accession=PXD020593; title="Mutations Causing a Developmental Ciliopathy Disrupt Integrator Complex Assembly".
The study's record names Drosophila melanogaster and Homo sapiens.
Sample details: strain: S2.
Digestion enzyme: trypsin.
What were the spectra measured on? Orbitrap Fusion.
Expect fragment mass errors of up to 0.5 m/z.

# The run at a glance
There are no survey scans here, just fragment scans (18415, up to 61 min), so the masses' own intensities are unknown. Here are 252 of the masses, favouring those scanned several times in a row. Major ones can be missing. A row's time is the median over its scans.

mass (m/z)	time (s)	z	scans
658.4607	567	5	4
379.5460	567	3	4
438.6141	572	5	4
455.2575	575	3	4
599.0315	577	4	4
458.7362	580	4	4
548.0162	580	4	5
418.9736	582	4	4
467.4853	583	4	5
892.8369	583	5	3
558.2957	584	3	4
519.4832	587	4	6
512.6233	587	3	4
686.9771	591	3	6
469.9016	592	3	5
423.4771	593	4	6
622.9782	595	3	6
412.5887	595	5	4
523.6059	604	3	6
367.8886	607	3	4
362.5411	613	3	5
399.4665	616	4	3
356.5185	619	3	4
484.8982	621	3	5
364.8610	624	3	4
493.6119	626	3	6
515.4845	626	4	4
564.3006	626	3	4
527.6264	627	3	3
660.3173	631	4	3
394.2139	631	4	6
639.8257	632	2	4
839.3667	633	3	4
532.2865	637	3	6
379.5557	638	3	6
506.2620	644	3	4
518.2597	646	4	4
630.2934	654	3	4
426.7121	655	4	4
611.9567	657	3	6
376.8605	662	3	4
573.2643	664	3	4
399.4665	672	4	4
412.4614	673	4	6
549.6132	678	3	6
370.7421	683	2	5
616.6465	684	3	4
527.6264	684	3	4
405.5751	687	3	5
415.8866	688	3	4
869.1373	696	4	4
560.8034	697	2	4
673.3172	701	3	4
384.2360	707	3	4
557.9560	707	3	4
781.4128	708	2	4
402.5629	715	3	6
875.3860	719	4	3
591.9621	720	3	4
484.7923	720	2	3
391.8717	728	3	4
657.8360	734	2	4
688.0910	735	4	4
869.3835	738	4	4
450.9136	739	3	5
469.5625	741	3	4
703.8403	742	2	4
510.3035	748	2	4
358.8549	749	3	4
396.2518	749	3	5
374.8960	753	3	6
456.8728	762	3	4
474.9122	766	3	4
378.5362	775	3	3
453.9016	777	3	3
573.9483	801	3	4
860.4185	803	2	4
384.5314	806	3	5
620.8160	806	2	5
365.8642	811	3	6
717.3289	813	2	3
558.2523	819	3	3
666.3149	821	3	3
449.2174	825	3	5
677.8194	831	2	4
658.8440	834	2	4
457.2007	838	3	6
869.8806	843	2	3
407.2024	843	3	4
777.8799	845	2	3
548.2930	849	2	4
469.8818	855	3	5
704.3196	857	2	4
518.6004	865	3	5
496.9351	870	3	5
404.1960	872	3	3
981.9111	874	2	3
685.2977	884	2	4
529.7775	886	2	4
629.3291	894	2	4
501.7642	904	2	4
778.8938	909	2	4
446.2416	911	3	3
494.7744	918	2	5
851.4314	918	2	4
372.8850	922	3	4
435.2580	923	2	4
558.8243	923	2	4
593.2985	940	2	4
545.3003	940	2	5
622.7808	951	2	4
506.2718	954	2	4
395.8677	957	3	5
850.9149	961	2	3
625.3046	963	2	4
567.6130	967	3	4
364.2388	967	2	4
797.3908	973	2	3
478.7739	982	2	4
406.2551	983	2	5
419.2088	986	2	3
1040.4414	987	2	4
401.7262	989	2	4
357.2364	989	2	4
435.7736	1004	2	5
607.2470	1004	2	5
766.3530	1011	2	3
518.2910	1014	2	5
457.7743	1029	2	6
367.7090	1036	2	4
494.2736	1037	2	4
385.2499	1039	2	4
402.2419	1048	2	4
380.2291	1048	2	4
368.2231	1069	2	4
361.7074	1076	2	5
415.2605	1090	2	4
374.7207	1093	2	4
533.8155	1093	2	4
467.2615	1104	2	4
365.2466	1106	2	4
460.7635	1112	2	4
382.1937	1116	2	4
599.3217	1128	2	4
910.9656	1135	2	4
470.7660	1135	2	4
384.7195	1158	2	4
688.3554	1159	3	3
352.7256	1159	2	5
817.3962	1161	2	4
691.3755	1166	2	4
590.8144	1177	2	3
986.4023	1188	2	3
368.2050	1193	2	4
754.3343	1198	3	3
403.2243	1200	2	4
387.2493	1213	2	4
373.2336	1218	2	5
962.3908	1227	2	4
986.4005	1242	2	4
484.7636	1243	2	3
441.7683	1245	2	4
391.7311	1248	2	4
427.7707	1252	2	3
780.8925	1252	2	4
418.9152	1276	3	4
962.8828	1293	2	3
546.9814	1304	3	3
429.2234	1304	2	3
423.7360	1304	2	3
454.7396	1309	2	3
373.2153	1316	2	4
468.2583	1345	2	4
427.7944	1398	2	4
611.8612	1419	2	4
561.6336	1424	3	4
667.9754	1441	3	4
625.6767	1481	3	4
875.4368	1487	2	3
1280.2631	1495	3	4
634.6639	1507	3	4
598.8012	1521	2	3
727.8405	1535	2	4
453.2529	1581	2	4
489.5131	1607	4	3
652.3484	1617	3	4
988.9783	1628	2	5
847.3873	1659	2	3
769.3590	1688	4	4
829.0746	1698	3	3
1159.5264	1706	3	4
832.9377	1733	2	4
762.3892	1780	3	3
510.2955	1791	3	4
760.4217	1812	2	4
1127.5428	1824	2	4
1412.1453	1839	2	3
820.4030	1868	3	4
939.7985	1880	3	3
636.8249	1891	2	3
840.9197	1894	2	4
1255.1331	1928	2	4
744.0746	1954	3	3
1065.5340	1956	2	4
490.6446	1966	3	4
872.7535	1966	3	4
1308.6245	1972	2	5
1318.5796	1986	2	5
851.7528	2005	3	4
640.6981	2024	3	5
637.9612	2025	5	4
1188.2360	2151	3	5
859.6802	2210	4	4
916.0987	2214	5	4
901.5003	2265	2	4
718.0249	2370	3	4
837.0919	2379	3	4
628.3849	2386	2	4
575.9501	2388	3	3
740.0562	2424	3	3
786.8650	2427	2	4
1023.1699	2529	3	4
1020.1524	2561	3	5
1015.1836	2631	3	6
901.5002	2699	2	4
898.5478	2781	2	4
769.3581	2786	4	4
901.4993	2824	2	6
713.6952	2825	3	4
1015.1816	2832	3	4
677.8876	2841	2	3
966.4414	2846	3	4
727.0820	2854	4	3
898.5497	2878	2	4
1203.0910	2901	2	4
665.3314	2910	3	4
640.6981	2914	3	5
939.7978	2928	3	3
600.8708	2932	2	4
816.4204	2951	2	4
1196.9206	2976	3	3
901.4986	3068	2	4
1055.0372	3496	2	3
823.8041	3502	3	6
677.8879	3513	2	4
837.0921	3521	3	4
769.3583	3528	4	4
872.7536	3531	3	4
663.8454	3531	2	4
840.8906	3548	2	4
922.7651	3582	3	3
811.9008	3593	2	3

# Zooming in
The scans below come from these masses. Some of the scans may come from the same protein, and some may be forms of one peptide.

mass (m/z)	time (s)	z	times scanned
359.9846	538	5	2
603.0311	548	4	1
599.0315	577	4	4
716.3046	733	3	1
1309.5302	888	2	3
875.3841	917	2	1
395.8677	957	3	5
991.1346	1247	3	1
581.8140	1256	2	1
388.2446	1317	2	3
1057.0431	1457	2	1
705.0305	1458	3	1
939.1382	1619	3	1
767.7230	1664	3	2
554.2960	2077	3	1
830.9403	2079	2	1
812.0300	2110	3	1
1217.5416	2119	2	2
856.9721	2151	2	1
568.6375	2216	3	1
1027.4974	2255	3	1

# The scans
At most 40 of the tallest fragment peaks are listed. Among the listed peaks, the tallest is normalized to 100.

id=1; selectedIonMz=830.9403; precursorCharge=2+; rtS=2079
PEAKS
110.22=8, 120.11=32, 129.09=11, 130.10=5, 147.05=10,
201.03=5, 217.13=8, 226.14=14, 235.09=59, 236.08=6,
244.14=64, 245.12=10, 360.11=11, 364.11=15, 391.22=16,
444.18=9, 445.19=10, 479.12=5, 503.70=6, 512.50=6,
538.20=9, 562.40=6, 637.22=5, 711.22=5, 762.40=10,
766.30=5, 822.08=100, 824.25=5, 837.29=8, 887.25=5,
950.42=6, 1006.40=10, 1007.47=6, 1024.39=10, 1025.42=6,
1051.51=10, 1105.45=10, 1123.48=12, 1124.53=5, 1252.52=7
Annotated peaks: 147.05 [y1 +K], 244.14 [y2 +P], 391.22 [y3 +F], 538.20 [y4 +F], 637.22 [y5 +V], 766.30 [y6 +E], 837.29 [y7 +A], 950.42 [y8 +L], 1051.51 [y9 +T], 762.40 [y13^2], 235.09 [b2 +HP], 711.22 [b6], 824.25 [b7 +L], 1024.39 [b9 +AE], 1123.48 [b10 +V], 562.40 [b10^2], 129.09 [y1-H2O], 226.14 [y2-H2O], 217.13 [b2-H2O], 364.11 [b3-H2O], 479.12 [b4-H2O], 1006.40 [b9-H2O], 503.70 [b9-H2O^2], 1105.45 [b10-H2O], 1252.52 [b11-H2O], 822.08 [p-H2O^2], 120.11 [Imm-F], 1007.47 [b9-H2O iso1], 1025.42 [b9 iso1], 1124.53 [b10 iso1]
Call: HPFDLTLAEVFFPK (prob. 99%)

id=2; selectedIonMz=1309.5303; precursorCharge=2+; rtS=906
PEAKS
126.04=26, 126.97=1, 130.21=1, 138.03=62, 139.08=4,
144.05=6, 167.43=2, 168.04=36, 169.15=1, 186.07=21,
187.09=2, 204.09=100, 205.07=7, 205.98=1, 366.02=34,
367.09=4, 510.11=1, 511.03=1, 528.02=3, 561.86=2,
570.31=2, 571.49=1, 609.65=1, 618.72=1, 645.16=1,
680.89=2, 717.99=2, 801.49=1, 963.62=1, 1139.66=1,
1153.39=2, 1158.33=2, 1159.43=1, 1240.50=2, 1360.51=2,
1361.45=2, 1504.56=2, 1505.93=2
Annotated peaks: -
Call: not identified

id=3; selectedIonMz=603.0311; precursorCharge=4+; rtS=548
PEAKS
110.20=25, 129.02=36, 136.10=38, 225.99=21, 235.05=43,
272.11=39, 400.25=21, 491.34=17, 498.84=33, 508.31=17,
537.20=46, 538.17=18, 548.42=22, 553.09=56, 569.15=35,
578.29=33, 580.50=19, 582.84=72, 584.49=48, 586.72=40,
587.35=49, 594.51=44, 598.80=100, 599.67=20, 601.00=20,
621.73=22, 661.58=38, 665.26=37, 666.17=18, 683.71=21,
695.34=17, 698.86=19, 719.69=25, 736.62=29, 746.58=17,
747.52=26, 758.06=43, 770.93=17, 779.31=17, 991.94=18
Annotated peaks: 272.11 [y2 +PR], 400.25 [y3 +Q], 537.20 [y4 +H], 665.26 [y5 +Q], 584.49 [y9^2], 508.31 [y12^3 +HM(+15.99)A], 758.06 [y19^3], 235.05 [b2 +HP], 586.72 [b10^2], 621.73 [b11^2 +A], 598.80 [p-H2O^4], 136.10 [Imm-Y], 538.17 [y4 iso1], 666.17 [y5 iso1]
Call: HPQGQNQPHM(+15.99)APNYQQHQPR (prob. 99%)

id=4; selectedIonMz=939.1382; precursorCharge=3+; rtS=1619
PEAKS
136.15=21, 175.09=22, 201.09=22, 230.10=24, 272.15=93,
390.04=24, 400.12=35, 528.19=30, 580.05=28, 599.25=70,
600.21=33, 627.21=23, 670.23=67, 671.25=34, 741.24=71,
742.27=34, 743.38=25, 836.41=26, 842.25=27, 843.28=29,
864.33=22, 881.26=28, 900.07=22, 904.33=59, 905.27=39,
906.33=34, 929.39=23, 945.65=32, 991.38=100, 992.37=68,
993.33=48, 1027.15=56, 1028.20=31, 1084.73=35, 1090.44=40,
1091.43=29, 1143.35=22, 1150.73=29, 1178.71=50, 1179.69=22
Annotated peaks: 175.09 [y1 +R], 272.15 [y2 +P], 400.12 [y3 +Q], 528.19 [y4 +Q], 599.25 [y5 +A], 670.23 [y6 +A], 741.24 [y7 +A], 904.33 [y8 +Y], 991.38 [y9 +S], 1090.44 [y10 +V], 881.26 [b9], 1143.35 [b11 +FD], 864.33 [b9-NH3], 600.21 [y5 iso1], 671.25 [y6 iso1], 742.27 [y7 iso1], 905.27 [y8 iso1], 992.37 [y9 iso1], 1091.43 [y10 iso1]
Call: LTSPPTANVFDPAGAGGATVSYAAAQQPR (prob. 90%)

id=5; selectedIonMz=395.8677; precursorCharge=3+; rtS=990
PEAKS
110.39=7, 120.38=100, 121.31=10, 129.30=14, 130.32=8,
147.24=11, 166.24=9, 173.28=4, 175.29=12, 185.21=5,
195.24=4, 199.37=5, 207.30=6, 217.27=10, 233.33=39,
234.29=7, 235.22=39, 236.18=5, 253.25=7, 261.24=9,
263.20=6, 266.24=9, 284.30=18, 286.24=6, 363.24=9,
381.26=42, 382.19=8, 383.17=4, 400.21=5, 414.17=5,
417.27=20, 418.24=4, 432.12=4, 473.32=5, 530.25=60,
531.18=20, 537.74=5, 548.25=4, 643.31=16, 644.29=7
Annotated peaks: 175.29 [y1 +R], 417.27 [y5], 548.25 [y6 +M], 381.26 [y8^2 +RG], 537.74 [y11^2 +QKG], 286.24 [y3-NH3], 400.21 [y5-NH3], 418.24 [y5 iso1]
Call: (-17.03)-QQKGRGMGGAGR (prob. 75%) or none of these (prob. 25%)

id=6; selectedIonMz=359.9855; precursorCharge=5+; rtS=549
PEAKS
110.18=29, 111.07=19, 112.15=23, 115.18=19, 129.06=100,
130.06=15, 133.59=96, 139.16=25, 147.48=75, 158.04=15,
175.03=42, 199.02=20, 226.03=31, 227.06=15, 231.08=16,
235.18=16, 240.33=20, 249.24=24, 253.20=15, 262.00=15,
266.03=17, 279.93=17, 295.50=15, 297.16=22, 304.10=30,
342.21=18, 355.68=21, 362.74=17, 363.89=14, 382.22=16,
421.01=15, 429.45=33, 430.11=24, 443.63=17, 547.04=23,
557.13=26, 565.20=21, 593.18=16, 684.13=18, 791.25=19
Annotated peaks: 175.03 [y1 +R], 304.10 [y2 +E], 547.04 [y4 +NE], 684.13 [y5 +H], 147.48 [b2^2 +RH], 443.63 [b7^2], 557.13 [b9^2 +PE], 158.04 [y1-NH3], 129.06 [a1], 266.03 [a2], 110.18 [Imm-H]
Call: RHPERPIPEHNEER (prob. 95%)

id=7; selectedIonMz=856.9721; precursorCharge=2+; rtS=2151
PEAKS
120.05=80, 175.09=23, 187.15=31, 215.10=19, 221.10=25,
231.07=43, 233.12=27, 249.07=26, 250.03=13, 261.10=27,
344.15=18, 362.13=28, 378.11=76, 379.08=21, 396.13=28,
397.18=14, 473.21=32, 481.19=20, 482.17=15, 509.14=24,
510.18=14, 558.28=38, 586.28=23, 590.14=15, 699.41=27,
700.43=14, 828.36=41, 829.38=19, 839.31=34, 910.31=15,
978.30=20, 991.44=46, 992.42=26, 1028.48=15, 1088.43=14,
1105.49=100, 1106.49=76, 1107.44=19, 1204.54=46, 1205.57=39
Annotated peaks: 175.09 [y1 +R], 473.21 [y4 +NAI], 586.28 [y5 +I], 699.41 [y6 +L], 828.36 [y7 +E], 991.44 [y8 +Y], 1105.49 [y9 +N], 1204.54 [y10 +V], 249.07 [b2 +FT], 396.13 [b3 +F], 509.14 [b4 +L], 1088.43 [y9-NH3], 231.07 [b2-H2O], 378.11 [b3-H2O], 590.14 [b5-H2O], 221.10 [a2], 481.19 [a4], 379.08 [b3-H2O iso1], 700.43 [y6 iso1], 829.38 [y7 iso1], 992.42 [y8 iso1], 1106.49 [y9 iso1], 1205.57 [y10 iso1]
Call: FTFLVNYELINAIR (prob. 99%)

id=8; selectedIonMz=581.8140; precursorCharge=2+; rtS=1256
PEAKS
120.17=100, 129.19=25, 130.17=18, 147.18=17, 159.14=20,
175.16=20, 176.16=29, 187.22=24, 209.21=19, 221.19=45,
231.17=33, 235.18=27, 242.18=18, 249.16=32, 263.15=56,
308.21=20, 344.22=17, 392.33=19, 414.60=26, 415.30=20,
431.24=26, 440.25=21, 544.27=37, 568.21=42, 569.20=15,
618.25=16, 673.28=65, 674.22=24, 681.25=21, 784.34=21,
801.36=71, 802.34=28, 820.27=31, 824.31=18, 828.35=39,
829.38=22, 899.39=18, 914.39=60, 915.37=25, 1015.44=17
Annotated peaks: 175.16 [y1 +R], 431.24 [y3 +QQ], 544.27 [y4 +L], 673.28 [y5 +E], 801.36 [y6 +Q], 914.39 [y7 +L], 1015.44 [y8 +T], 249.16 [b2 +FT], 784.34 [y6-NH3], 392.33 [y6-H2O^2], 344.22 [b3-H2O], 221.19 [a2], 674.22 [y5 iso1], 802.34 [y6 iso1], 915.37 [y7 iso1]
Call: FTLQELQQR (prob. 99%)

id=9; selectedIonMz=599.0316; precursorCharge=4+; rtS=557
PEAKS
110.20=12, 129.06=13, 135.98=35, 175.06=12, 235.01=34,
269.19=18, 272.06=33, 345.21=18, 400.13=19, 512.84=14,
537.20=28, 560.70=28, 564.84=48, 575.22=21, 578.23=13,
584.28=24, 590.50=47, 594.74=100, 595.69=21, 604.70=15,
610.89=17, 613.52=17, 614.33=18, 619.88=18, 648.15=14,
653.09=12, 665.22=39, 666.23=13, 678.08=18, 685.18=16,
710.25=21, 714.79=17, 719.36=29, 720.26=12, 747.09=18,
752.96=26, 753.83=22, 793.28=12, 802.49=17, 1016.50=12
Relative to scan 3, the neutral mass is about 16.00 Da lighter. Shared peaks include that scan's b2, y2, y3, y4, y5 and y9^2.
Annotated peaks: 175.06 [y1 +R], 272.06 [y2 +P], 400.13 [y3 +Q], 537.20 [y4 +H], 269.19 [y4^2], 665.22 [y5 +Q], 793.28 [y6 +Q], 584.28 [y9^2 +PNY], 619.88 [y10^2 +A], 685.18 [y11^2 +M], 802.49 [y13^2 +PH], 235.01 [b2 +HP], 512.84 [b9^2], 719.36 [b13^2], 648.15 [y5-NH3], 604.70 [b11-H2O^2], 710.25 [b13-H2O^2], 578.23 [b10^2 or y14^3], 594.74 [p-H2O^4], 135.98 [Imm-Y], 666.23 [y5 iso1]
Call: HPQGQNQPHMAPNYQQHQPR (prob. 99%)

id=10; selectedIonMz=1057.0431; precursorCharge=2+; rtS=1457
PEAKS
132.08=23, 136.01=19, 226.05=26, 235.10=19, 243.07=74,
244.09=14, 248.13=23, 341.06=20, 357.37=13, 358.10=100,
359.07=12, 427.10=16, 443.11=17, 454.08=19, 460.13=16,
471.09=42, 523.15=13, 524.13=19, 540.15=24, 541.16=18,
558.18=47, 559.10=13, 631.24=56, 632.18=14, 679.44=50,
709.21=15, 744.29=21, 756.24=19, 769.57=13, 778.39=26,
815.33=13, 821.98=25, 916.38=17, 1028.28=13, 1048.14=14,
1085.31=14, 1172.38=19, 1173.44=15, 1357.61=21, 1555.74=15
Annotated peaks: 248.13 [y2 +TK], 460.13 [y4 +LV], 631.24 [y6 +GN], 744.29 [y7 +I], 815.33 [y8 +A], 916.38 [y9 +T], 523.15 [y10^2 +Q], 1357.61 [y13 +PSE], 679.44 [y13^2], 1555.74 [y15 +PT], 778.39 [y15^2], 821.98 [y16^2 +S], 243.07 [b2 +NQ], 358.10 [b3 +D], 471.09 [b4 +L], 558.18 [b5 +S], 756.24 [b7 +PT], 226.05 [b2-NH3], 341.06 [b3-NH3], 454.08 [b4-NH3], 540.15 [b5-H2O], 443.11 [a4 or y4-NH3], 1048.14 [p-H2O^2], 359.07 [b3 iso1], 559.10 [b5 iso1], 632.18 [y6 iso1]
Call: NQDLSPTPSEQTAIGNLVTK (prob. 99%)

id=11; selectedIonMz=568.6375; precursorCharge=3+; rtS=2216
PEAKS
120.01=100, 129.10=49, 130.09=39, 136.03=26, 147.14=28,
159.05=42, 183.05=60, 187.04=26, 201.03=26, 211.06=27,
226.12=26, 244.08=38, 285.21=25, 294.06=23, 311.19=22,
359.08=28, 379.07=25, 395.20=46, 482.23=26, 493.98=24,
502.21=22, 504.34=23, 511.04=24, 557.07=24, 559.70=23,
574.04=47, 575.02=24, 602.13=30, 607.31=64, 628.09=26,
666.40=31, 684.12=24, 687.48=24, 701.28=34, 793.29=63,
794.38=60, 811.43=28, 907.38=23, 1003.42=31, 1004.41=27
Annotated peaks: 147.14 [y1 +K], 294.06 [y2 +F], 395.20 [y3 +T], 607.31 [y5 +LV], 502.21 [y9^2], 244.08 [b2 +NE], 359.08 [b3 +D], 602.13 [b5 +GW], 701.28 [b6 +V], 129.10 [y1-H2O], 226.12 [b2-H2O], 120.01 [Imm-F], 159.05 [Imm-W]
Call: NEDGWVPLSVLVTFK (prob. 99%)

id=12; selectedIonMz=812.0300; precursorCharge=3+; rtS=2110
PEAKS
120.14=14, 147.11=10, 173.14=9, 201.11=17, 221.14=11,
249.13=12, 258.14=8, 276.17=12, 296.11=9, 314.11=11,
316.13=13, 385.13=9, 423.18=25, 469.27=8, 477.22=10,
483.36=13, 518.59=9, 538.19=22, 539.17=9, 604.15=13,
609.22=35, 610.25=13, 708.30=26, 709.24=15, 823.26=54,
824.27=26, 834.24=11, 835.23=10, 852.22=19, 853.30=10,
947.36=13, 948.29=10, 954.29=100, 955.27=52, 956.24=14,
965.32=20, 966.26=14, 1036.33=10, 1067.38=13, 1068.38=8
Annotated peaks: 147.11 [y1 +K], 276.17 [y2 +E], 423.18 [y3 +F], 538.19 [y4 +D], 609.22 [y5 +A], 708.30 [y6 +V], 823.26 [y7 +D], 954.29 [y8 +M], 1067.38 [y9 +I], 249.13 [b2 +FT], 477.22 [b4 +ID], 852.22 [b7 +C(+57.02)TN], 965.32 [b8 +I], 483.36 [b8^2], 1036.33 [b9 +A], 258.14 [y2-H2O], 834.24 [b7-H2O], 947.36 [b8-H2O], 221.14 [a2], 120.14 [Imm-F], 539.17 [y4 iso1], 610.25 [y5 iso1], 709.24 [y6 iso1], 824.27 [y7 iso1], 853.30 [b7 iso1], 948.29 [b8-H2O iso1], 955.27 [y8 iso1], 966.26 [b8 iso1], 1068.38 [y9 iso1]
Call: FTIDC(+57.02)TNIAEDSIMDVADFEK (prob. 99%)

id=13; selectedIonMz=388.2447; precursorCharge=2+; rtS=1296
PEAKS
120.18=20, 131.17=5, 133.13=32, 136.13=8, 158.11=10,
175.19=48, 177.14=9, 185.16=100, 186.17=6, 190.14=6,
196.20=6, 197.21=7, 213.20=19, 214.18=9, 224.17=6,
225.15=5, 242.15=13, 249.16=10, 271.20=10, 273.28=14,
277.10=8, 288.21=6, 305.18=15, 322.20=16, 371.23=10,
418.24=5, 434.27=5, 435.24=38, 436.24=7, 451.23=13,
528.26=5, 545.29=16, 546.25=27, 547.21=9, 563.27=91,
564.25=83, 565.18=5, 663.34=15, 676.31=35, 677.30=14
Annotated peaks: 175.19 [y1 +R], 288.21 [y2 +I], 435.24 [y3 +F], 185.16 [b2 +LA], 158.11 [y1-NH3], 271.20 [y2-NH3], 418.24 [y3-NH3], 120.18 [Imm-F], 436.24 [y3 iso1]
Call: LAVGFIR (prob. 40%) or none of these (prob. 60%)

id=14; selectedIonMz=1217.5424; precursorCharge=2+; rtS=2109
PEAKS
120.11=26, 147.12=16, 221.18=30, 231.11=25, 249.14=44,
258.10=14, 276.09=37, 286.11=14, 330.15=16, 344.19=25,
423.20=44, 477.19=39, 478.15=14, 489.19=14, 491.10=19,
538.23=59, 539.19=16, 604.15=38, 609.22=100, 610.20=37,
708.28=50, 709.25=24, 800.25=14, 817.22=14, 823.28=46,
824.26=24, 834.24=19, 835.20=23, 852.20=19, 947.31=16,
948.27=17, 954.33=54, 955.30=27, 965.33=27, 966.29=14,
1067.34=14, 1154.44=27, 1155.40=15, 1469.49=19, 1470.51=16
The same neutral mass as scan 12, at another charge and at about the same time. The peaks in common include that scan's y2, y3, y4, y5, y6, y7, y8 and y9.
Annotated peaks: 147.12 [y1 +K], 276.09 [y2 +E], 423.20 [y3 +F], 538.23 [y4 +D], 609.22 [y5 +A], 708.28 [y6 +V], 823.28 [y7 +D], 954.33 [y8 +M], 1067.34 [y9 +I], 1154.44 [y10 +S], 1469.49 [y13 +AED], 249.14 [b2 +FT], 477.19 [b4 +ID], 852.20 [b7 +C(+57.02)TN], 965.33 [b8 +I], 258.10 [y2-H2O], 231.11 [b2-H2O], 344.19 [b3-H2O], 834.24 [b7-H2O], 835.20 [b7-NH3], 947.31 [b8-H2O], 948.27 [b8-NH3], 221.18 [a2], 478.15 [b4 iso1], 539.19 [y4 iso1], 610.20 [y5 iso1], 709.25 [y6 iso1], 955.30 [y8 iso1], 966.29 [b8 iso1], 1155.40 [y10 iso1], 1470.51 [y13 iso1]
Call: FTIDC(+57.02)TNIAEDSIMDVADFEK (prob. 99%)

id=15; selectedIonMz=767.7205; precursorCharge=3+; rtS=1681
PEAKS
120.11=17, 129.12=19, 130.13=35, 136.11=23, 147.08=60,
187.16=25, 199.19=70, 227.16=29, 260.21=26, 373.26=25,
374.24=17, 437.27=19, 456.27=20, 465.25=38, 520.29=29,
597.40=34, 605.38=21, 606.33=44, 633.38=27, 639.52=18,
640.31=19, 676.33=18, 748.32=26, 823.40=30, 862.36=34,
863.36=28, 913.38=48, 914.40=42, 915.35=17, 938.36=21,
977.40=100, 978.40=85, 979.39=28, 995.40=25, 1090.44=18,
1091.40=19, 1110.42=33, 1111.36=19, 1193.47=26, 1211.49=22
Annotated peaks: -
Call: no reliable match

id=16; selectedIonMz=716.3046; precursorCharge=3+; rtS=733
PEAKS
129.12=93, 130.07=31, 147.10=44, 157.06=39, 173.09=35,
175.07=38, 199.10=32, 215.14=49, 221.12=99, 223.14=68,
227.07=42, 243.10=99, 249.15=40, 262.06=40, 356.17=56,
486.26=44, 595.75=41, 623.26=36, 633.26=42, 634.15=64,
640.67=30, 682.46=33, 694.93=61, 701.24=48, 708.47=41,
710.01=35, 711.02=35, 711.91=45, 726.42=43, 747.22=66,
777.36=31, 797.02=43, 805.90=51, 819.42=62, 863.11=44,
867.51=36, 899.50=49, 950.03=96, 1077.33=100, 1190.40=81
Annotated peaks: -
Call: unassigned

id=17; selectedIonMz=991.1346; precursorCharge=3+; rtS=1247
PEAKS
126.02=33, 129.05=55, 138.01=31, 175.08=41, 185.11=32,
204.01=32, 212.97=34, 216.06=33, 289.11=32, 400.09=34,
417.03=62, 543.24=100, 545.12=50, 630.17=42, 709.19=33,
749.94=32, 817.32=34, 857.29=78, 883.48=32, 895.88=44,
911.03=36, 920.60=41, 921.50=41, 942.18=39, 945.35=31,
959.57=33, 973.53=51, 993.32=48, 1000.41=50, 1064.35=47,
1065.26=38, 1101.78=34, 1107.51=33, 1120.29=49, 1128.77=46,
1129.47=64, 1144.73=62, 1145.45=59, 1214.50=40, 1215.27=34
Annotated peaks: 817.32 [y6], 857.29 [y15^2], 1064.35 [y19^2], 1128.77 [y20^2 +E], 1214.50 [y22^2 +GI], 417.03 [b4], 545.12 [b5 +Q], 945.35 [b9], 175.08 [y1 or b2], 289.11 [y2 or b3]
Call: SSNQQGIETSNIHLANSSTANNWVENR (prob. 90%)

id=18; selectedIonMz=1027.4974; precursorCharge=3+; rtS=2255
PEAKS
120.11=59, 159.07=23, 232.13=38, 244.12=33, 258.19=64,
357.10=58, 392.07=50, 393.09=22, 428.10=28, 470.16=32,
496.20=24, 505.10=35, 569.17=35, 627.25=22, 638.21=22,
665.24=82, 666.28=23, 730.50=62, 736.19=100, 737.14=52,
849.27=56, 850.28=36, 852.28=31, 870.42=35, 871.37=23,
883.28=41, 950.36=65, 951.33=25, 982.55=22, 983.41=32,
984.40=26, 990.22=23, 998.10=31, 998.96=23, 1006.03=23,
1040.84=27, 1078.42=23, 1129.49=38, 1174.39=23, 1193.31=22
Annotated peaks: 232.13 [y2 +GR], 392.07 [y3 +C(+57.02)], 505.10 [y4 +L], 665.24 [y5 +C(+57.02)], 736.19 [y6 +A], 849.27 [y7 +L], 950.36 [y8 +T], 1078.42 [y9 +Q], 1006.03 [y18^2], 357.10 [b3 +WAV], 470.16 [b4 +L], 569.17 [b5 +V], 870.42 [b8 +DSV], 983.41 [b9 +L], 1174.39 [y10-H2O], 1040.84 [y19-NH3^2 or y19-H2O^2], 120.11 [Imm-F], 159.07 [Imm-W], 737.14 [y6 iso1], 850.28 [y7 iso1], 951.33 [y8 iso1]
Call: WAVLVDSVLSPTAASEFDNQTLAC(+57.02)LC(+57.02)GR (prob. 99%)

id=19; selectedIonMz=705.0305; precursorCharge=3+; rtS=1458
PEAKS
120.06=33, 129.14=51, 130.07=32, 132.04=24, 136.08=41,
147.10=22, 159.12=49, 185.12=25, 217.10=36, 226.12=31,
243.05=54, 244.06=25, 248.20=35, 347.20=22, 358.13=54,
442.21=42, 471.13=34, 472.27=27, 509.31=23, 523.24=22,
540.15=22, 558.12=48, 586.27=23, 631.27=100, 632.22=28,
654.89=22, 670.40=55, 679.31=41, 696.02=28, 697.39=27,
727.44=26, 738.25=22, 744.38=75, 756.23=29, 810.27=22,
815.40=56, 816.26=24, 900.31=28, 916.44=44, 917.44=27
Same neutral mass as scan 10, in a different charge state and at about the same time. Recurring here: that scan's b7, y2, y6, y7, y8, y9, y10^2 and y13^2.
Annotated peaks: 147.10 [y1 +K], 248.20 [y2 +T], 347.20 [y3 +V], 631.27 [y6 +GNL], 744.38 [y7 +I], 815.40 [y8 +A], 916.44 [y9 +T], 523.24 [y10^2 +Q], 679.31 [y13^2 +PSE], 243.05 [b2 +NQ], 358.13 [b3 +D], 471.13 [b4 +L], 558.12 [b5 +S], 756.23 [b7 +PT], 727.44 [y7-NH3], 540.15 [b5-H2O], 738.25 [b7-H2O], 632.22 [y6 iso1], 816.26 [y8 iso1], 917.44 [y9 iso1]
Call: NQDLSPTPSEQTAIGNLVTK (prob. 99%)

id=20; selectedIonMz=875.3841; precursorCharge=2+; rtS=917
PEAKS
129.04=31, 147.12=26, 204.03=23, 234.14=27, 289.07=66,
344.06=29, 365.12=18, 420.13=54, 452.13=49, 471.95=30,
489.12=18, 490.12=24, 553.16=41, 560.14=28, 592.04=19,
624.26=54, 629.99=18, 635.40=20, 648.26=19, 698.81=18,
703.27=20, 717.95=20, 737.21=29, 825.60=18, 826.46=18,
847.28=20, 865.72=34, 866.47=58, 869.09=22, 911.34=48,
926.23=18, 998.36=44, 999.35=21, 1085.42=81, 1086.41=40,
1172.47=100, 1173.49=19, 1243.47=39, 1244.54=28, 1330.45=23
Annotated peaks: 147.12 [y1 +K], 234.14 [y2 +S], 365.12 [y3 +M], 452.13 [y4 +S], 553.16 [y5 +T], 624.26 [y6 +A], 737.21 [y7 +L], 911.34 [y9 +SS], 998.36 [y10 +S], 1085.42 [y11 +S], 1172.47 [y12 +S], 1243.47 [y13 +A], 1330.45 [y14 +S], 289.07 [b3 +SSN], 420.13 [b4 +M], 926.23 [b10], 129.04 [y1-H2O], 489.12 [b5-H2O], 490.12 [b5-NH3], 560.14 [b6-H2O], 648.26 [b7-NH3], 866.47 [p-H2O^2], 999.35 [y10 iso1], 1086.41 [y11 iso1], 1173.49 [y12 iso1], 1244.54 [y13 iso1]
Call: SSNMSASSSSSLATSMSK (prob. 99%)

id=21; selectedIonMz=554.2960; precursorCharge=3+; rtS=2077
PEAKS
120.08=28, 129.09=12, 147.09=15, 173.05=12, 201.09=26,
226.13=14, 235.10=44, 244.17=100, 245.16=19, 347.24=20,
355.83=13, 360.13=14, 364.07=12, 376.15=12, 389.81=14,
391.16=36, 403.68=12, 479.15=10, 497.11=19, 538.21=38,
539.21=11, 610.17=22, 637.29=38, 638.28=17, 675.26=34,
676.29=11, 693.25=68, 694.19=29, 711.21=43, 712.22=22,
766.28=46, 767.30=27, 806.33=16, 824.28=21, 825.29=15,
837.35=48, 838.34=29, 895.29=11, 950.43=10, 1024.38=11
The same neutral mass as scan 1, in a different charge state and at about the same time. Shared peaks include scan 1's y1, y2, y3, y4, y5, y6, y7 and y8.
Annotated peaks: 147.09 [y1 +K], 244.17 [y2 +P], 391.16 [y3 +F], 538.21 [y4 +F], 637.29 [y5 +V], 766.28 [y6 +E], 837.35 [y7 +A], 950.43 [y8 +L], 235.10 [b2 +HP], 497.11 [b4 +FD], 610.17 [b5 +L], 711.21 [b6 +T], 824.28 [b7 +L], 895.29 [b8 +A], 1024.38 [b9 +E], 129.09 [y1-H2O], 226.13 [y2-H2O], 364.07 [b3-H2O], 479.15 [b4-H2O], 693.25 [b6-H2O], 806.33 [b7-H2O], 403.68 [b7-H2O^2], 120.08 [Imm-F], 539.21 [y4 iso1], 638.28 [y5 iso1], 694.19 [b6-H2O iso1], 712.22 [b6 iso1], 767.30 [y6 iso1], 838.34 [y7 iso1]
Call: HPFDLTLAEVFFPK (prob. 99%)

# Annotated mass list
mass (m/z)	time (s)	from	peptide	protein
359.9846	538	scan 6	RHPERPIPEHNEER	La
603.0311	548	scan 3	HPQGQNQPHM(+15.99)APNYQQHQPR	Larp4B
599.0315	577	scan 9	HPQGQNQPHMAPNYQQHQPR	Larp4B
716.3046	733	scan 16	no label	-
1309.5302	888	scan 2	no label	-
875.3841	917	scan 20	SSNMSASSSSSLATSMSK	Larp4B
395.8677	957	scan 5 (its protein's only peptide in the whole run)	(-17.03)-QQKGRGMGGAGR (uncertain)	LSM4, if the peptide is right (rests on one peptide)
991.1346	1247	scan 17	SSNQQGIETSNIHLANSSTANNWVENR	Larp4B
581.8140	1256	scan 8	FTLQELQQR	Rcd5
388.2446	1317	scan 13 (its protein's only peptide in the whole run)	LAVGFIR (only a guess)	tmod, if the peptide is right (rests on one peptide)
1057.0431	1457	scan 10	NQDLSPTPSEQTAIGNLVTK	CG5641
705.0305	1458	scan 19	NQDLSPTPSEQTAIGNLVTK	CG5641
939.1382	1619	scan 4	LTSPPTANVFDPAGAGGATVSYAAAQQPR	Larp4B
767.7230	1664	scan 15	no label	-
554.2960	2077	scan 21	HPFDLTLAEVFFPK	CG5641
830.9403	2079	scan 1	HPFDLTLAEVFFPK	CG5641
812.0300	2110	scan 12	FTIDC(+57.02)TNIAEDSIMDVADFEK	RpL22
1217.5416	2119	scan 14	FTIDC(+57.02)TNIAEDSIMDVADFEK	RpL22
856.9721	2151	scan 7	FTFLVNYELINAIR	Rcd5
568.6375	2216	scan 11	NEDGWVPLSVLVTFK	La
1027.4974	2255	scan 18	WAVLVDSVLSPTAASEFDNQTLAC(+57.02)LC(+57.02)GR	Rcd5

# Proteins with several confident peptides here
- Scans 1, 10, 19 and 21: 2 peptides of Interleukin enhancer-binding factor 2 homolog (CG5641, Q9VG73). These scans cover residues 28-41 and 61-80 of its 396 residues.
- Scans 3, 4, 9, 17 and 20: 4 peptides of La-related protein Larp4B (Larp4B, Q9I7T7). These scans cover residues 439-467, 810-827, 1131-1157 and 1182-1201 of its 1531 residues.
- Scans 6 and 11: 2 peptides of La protein homolog (La, P40796). These scans cover residues 80-94 and 129-142 of its 390 residues.
- Scans 7, 8 and 18: 3 peptides of GH01794p (Rcd5, Q9VZJ3). These scans cover residues 278-286, 439-466 and 554-567 of its 578 residues.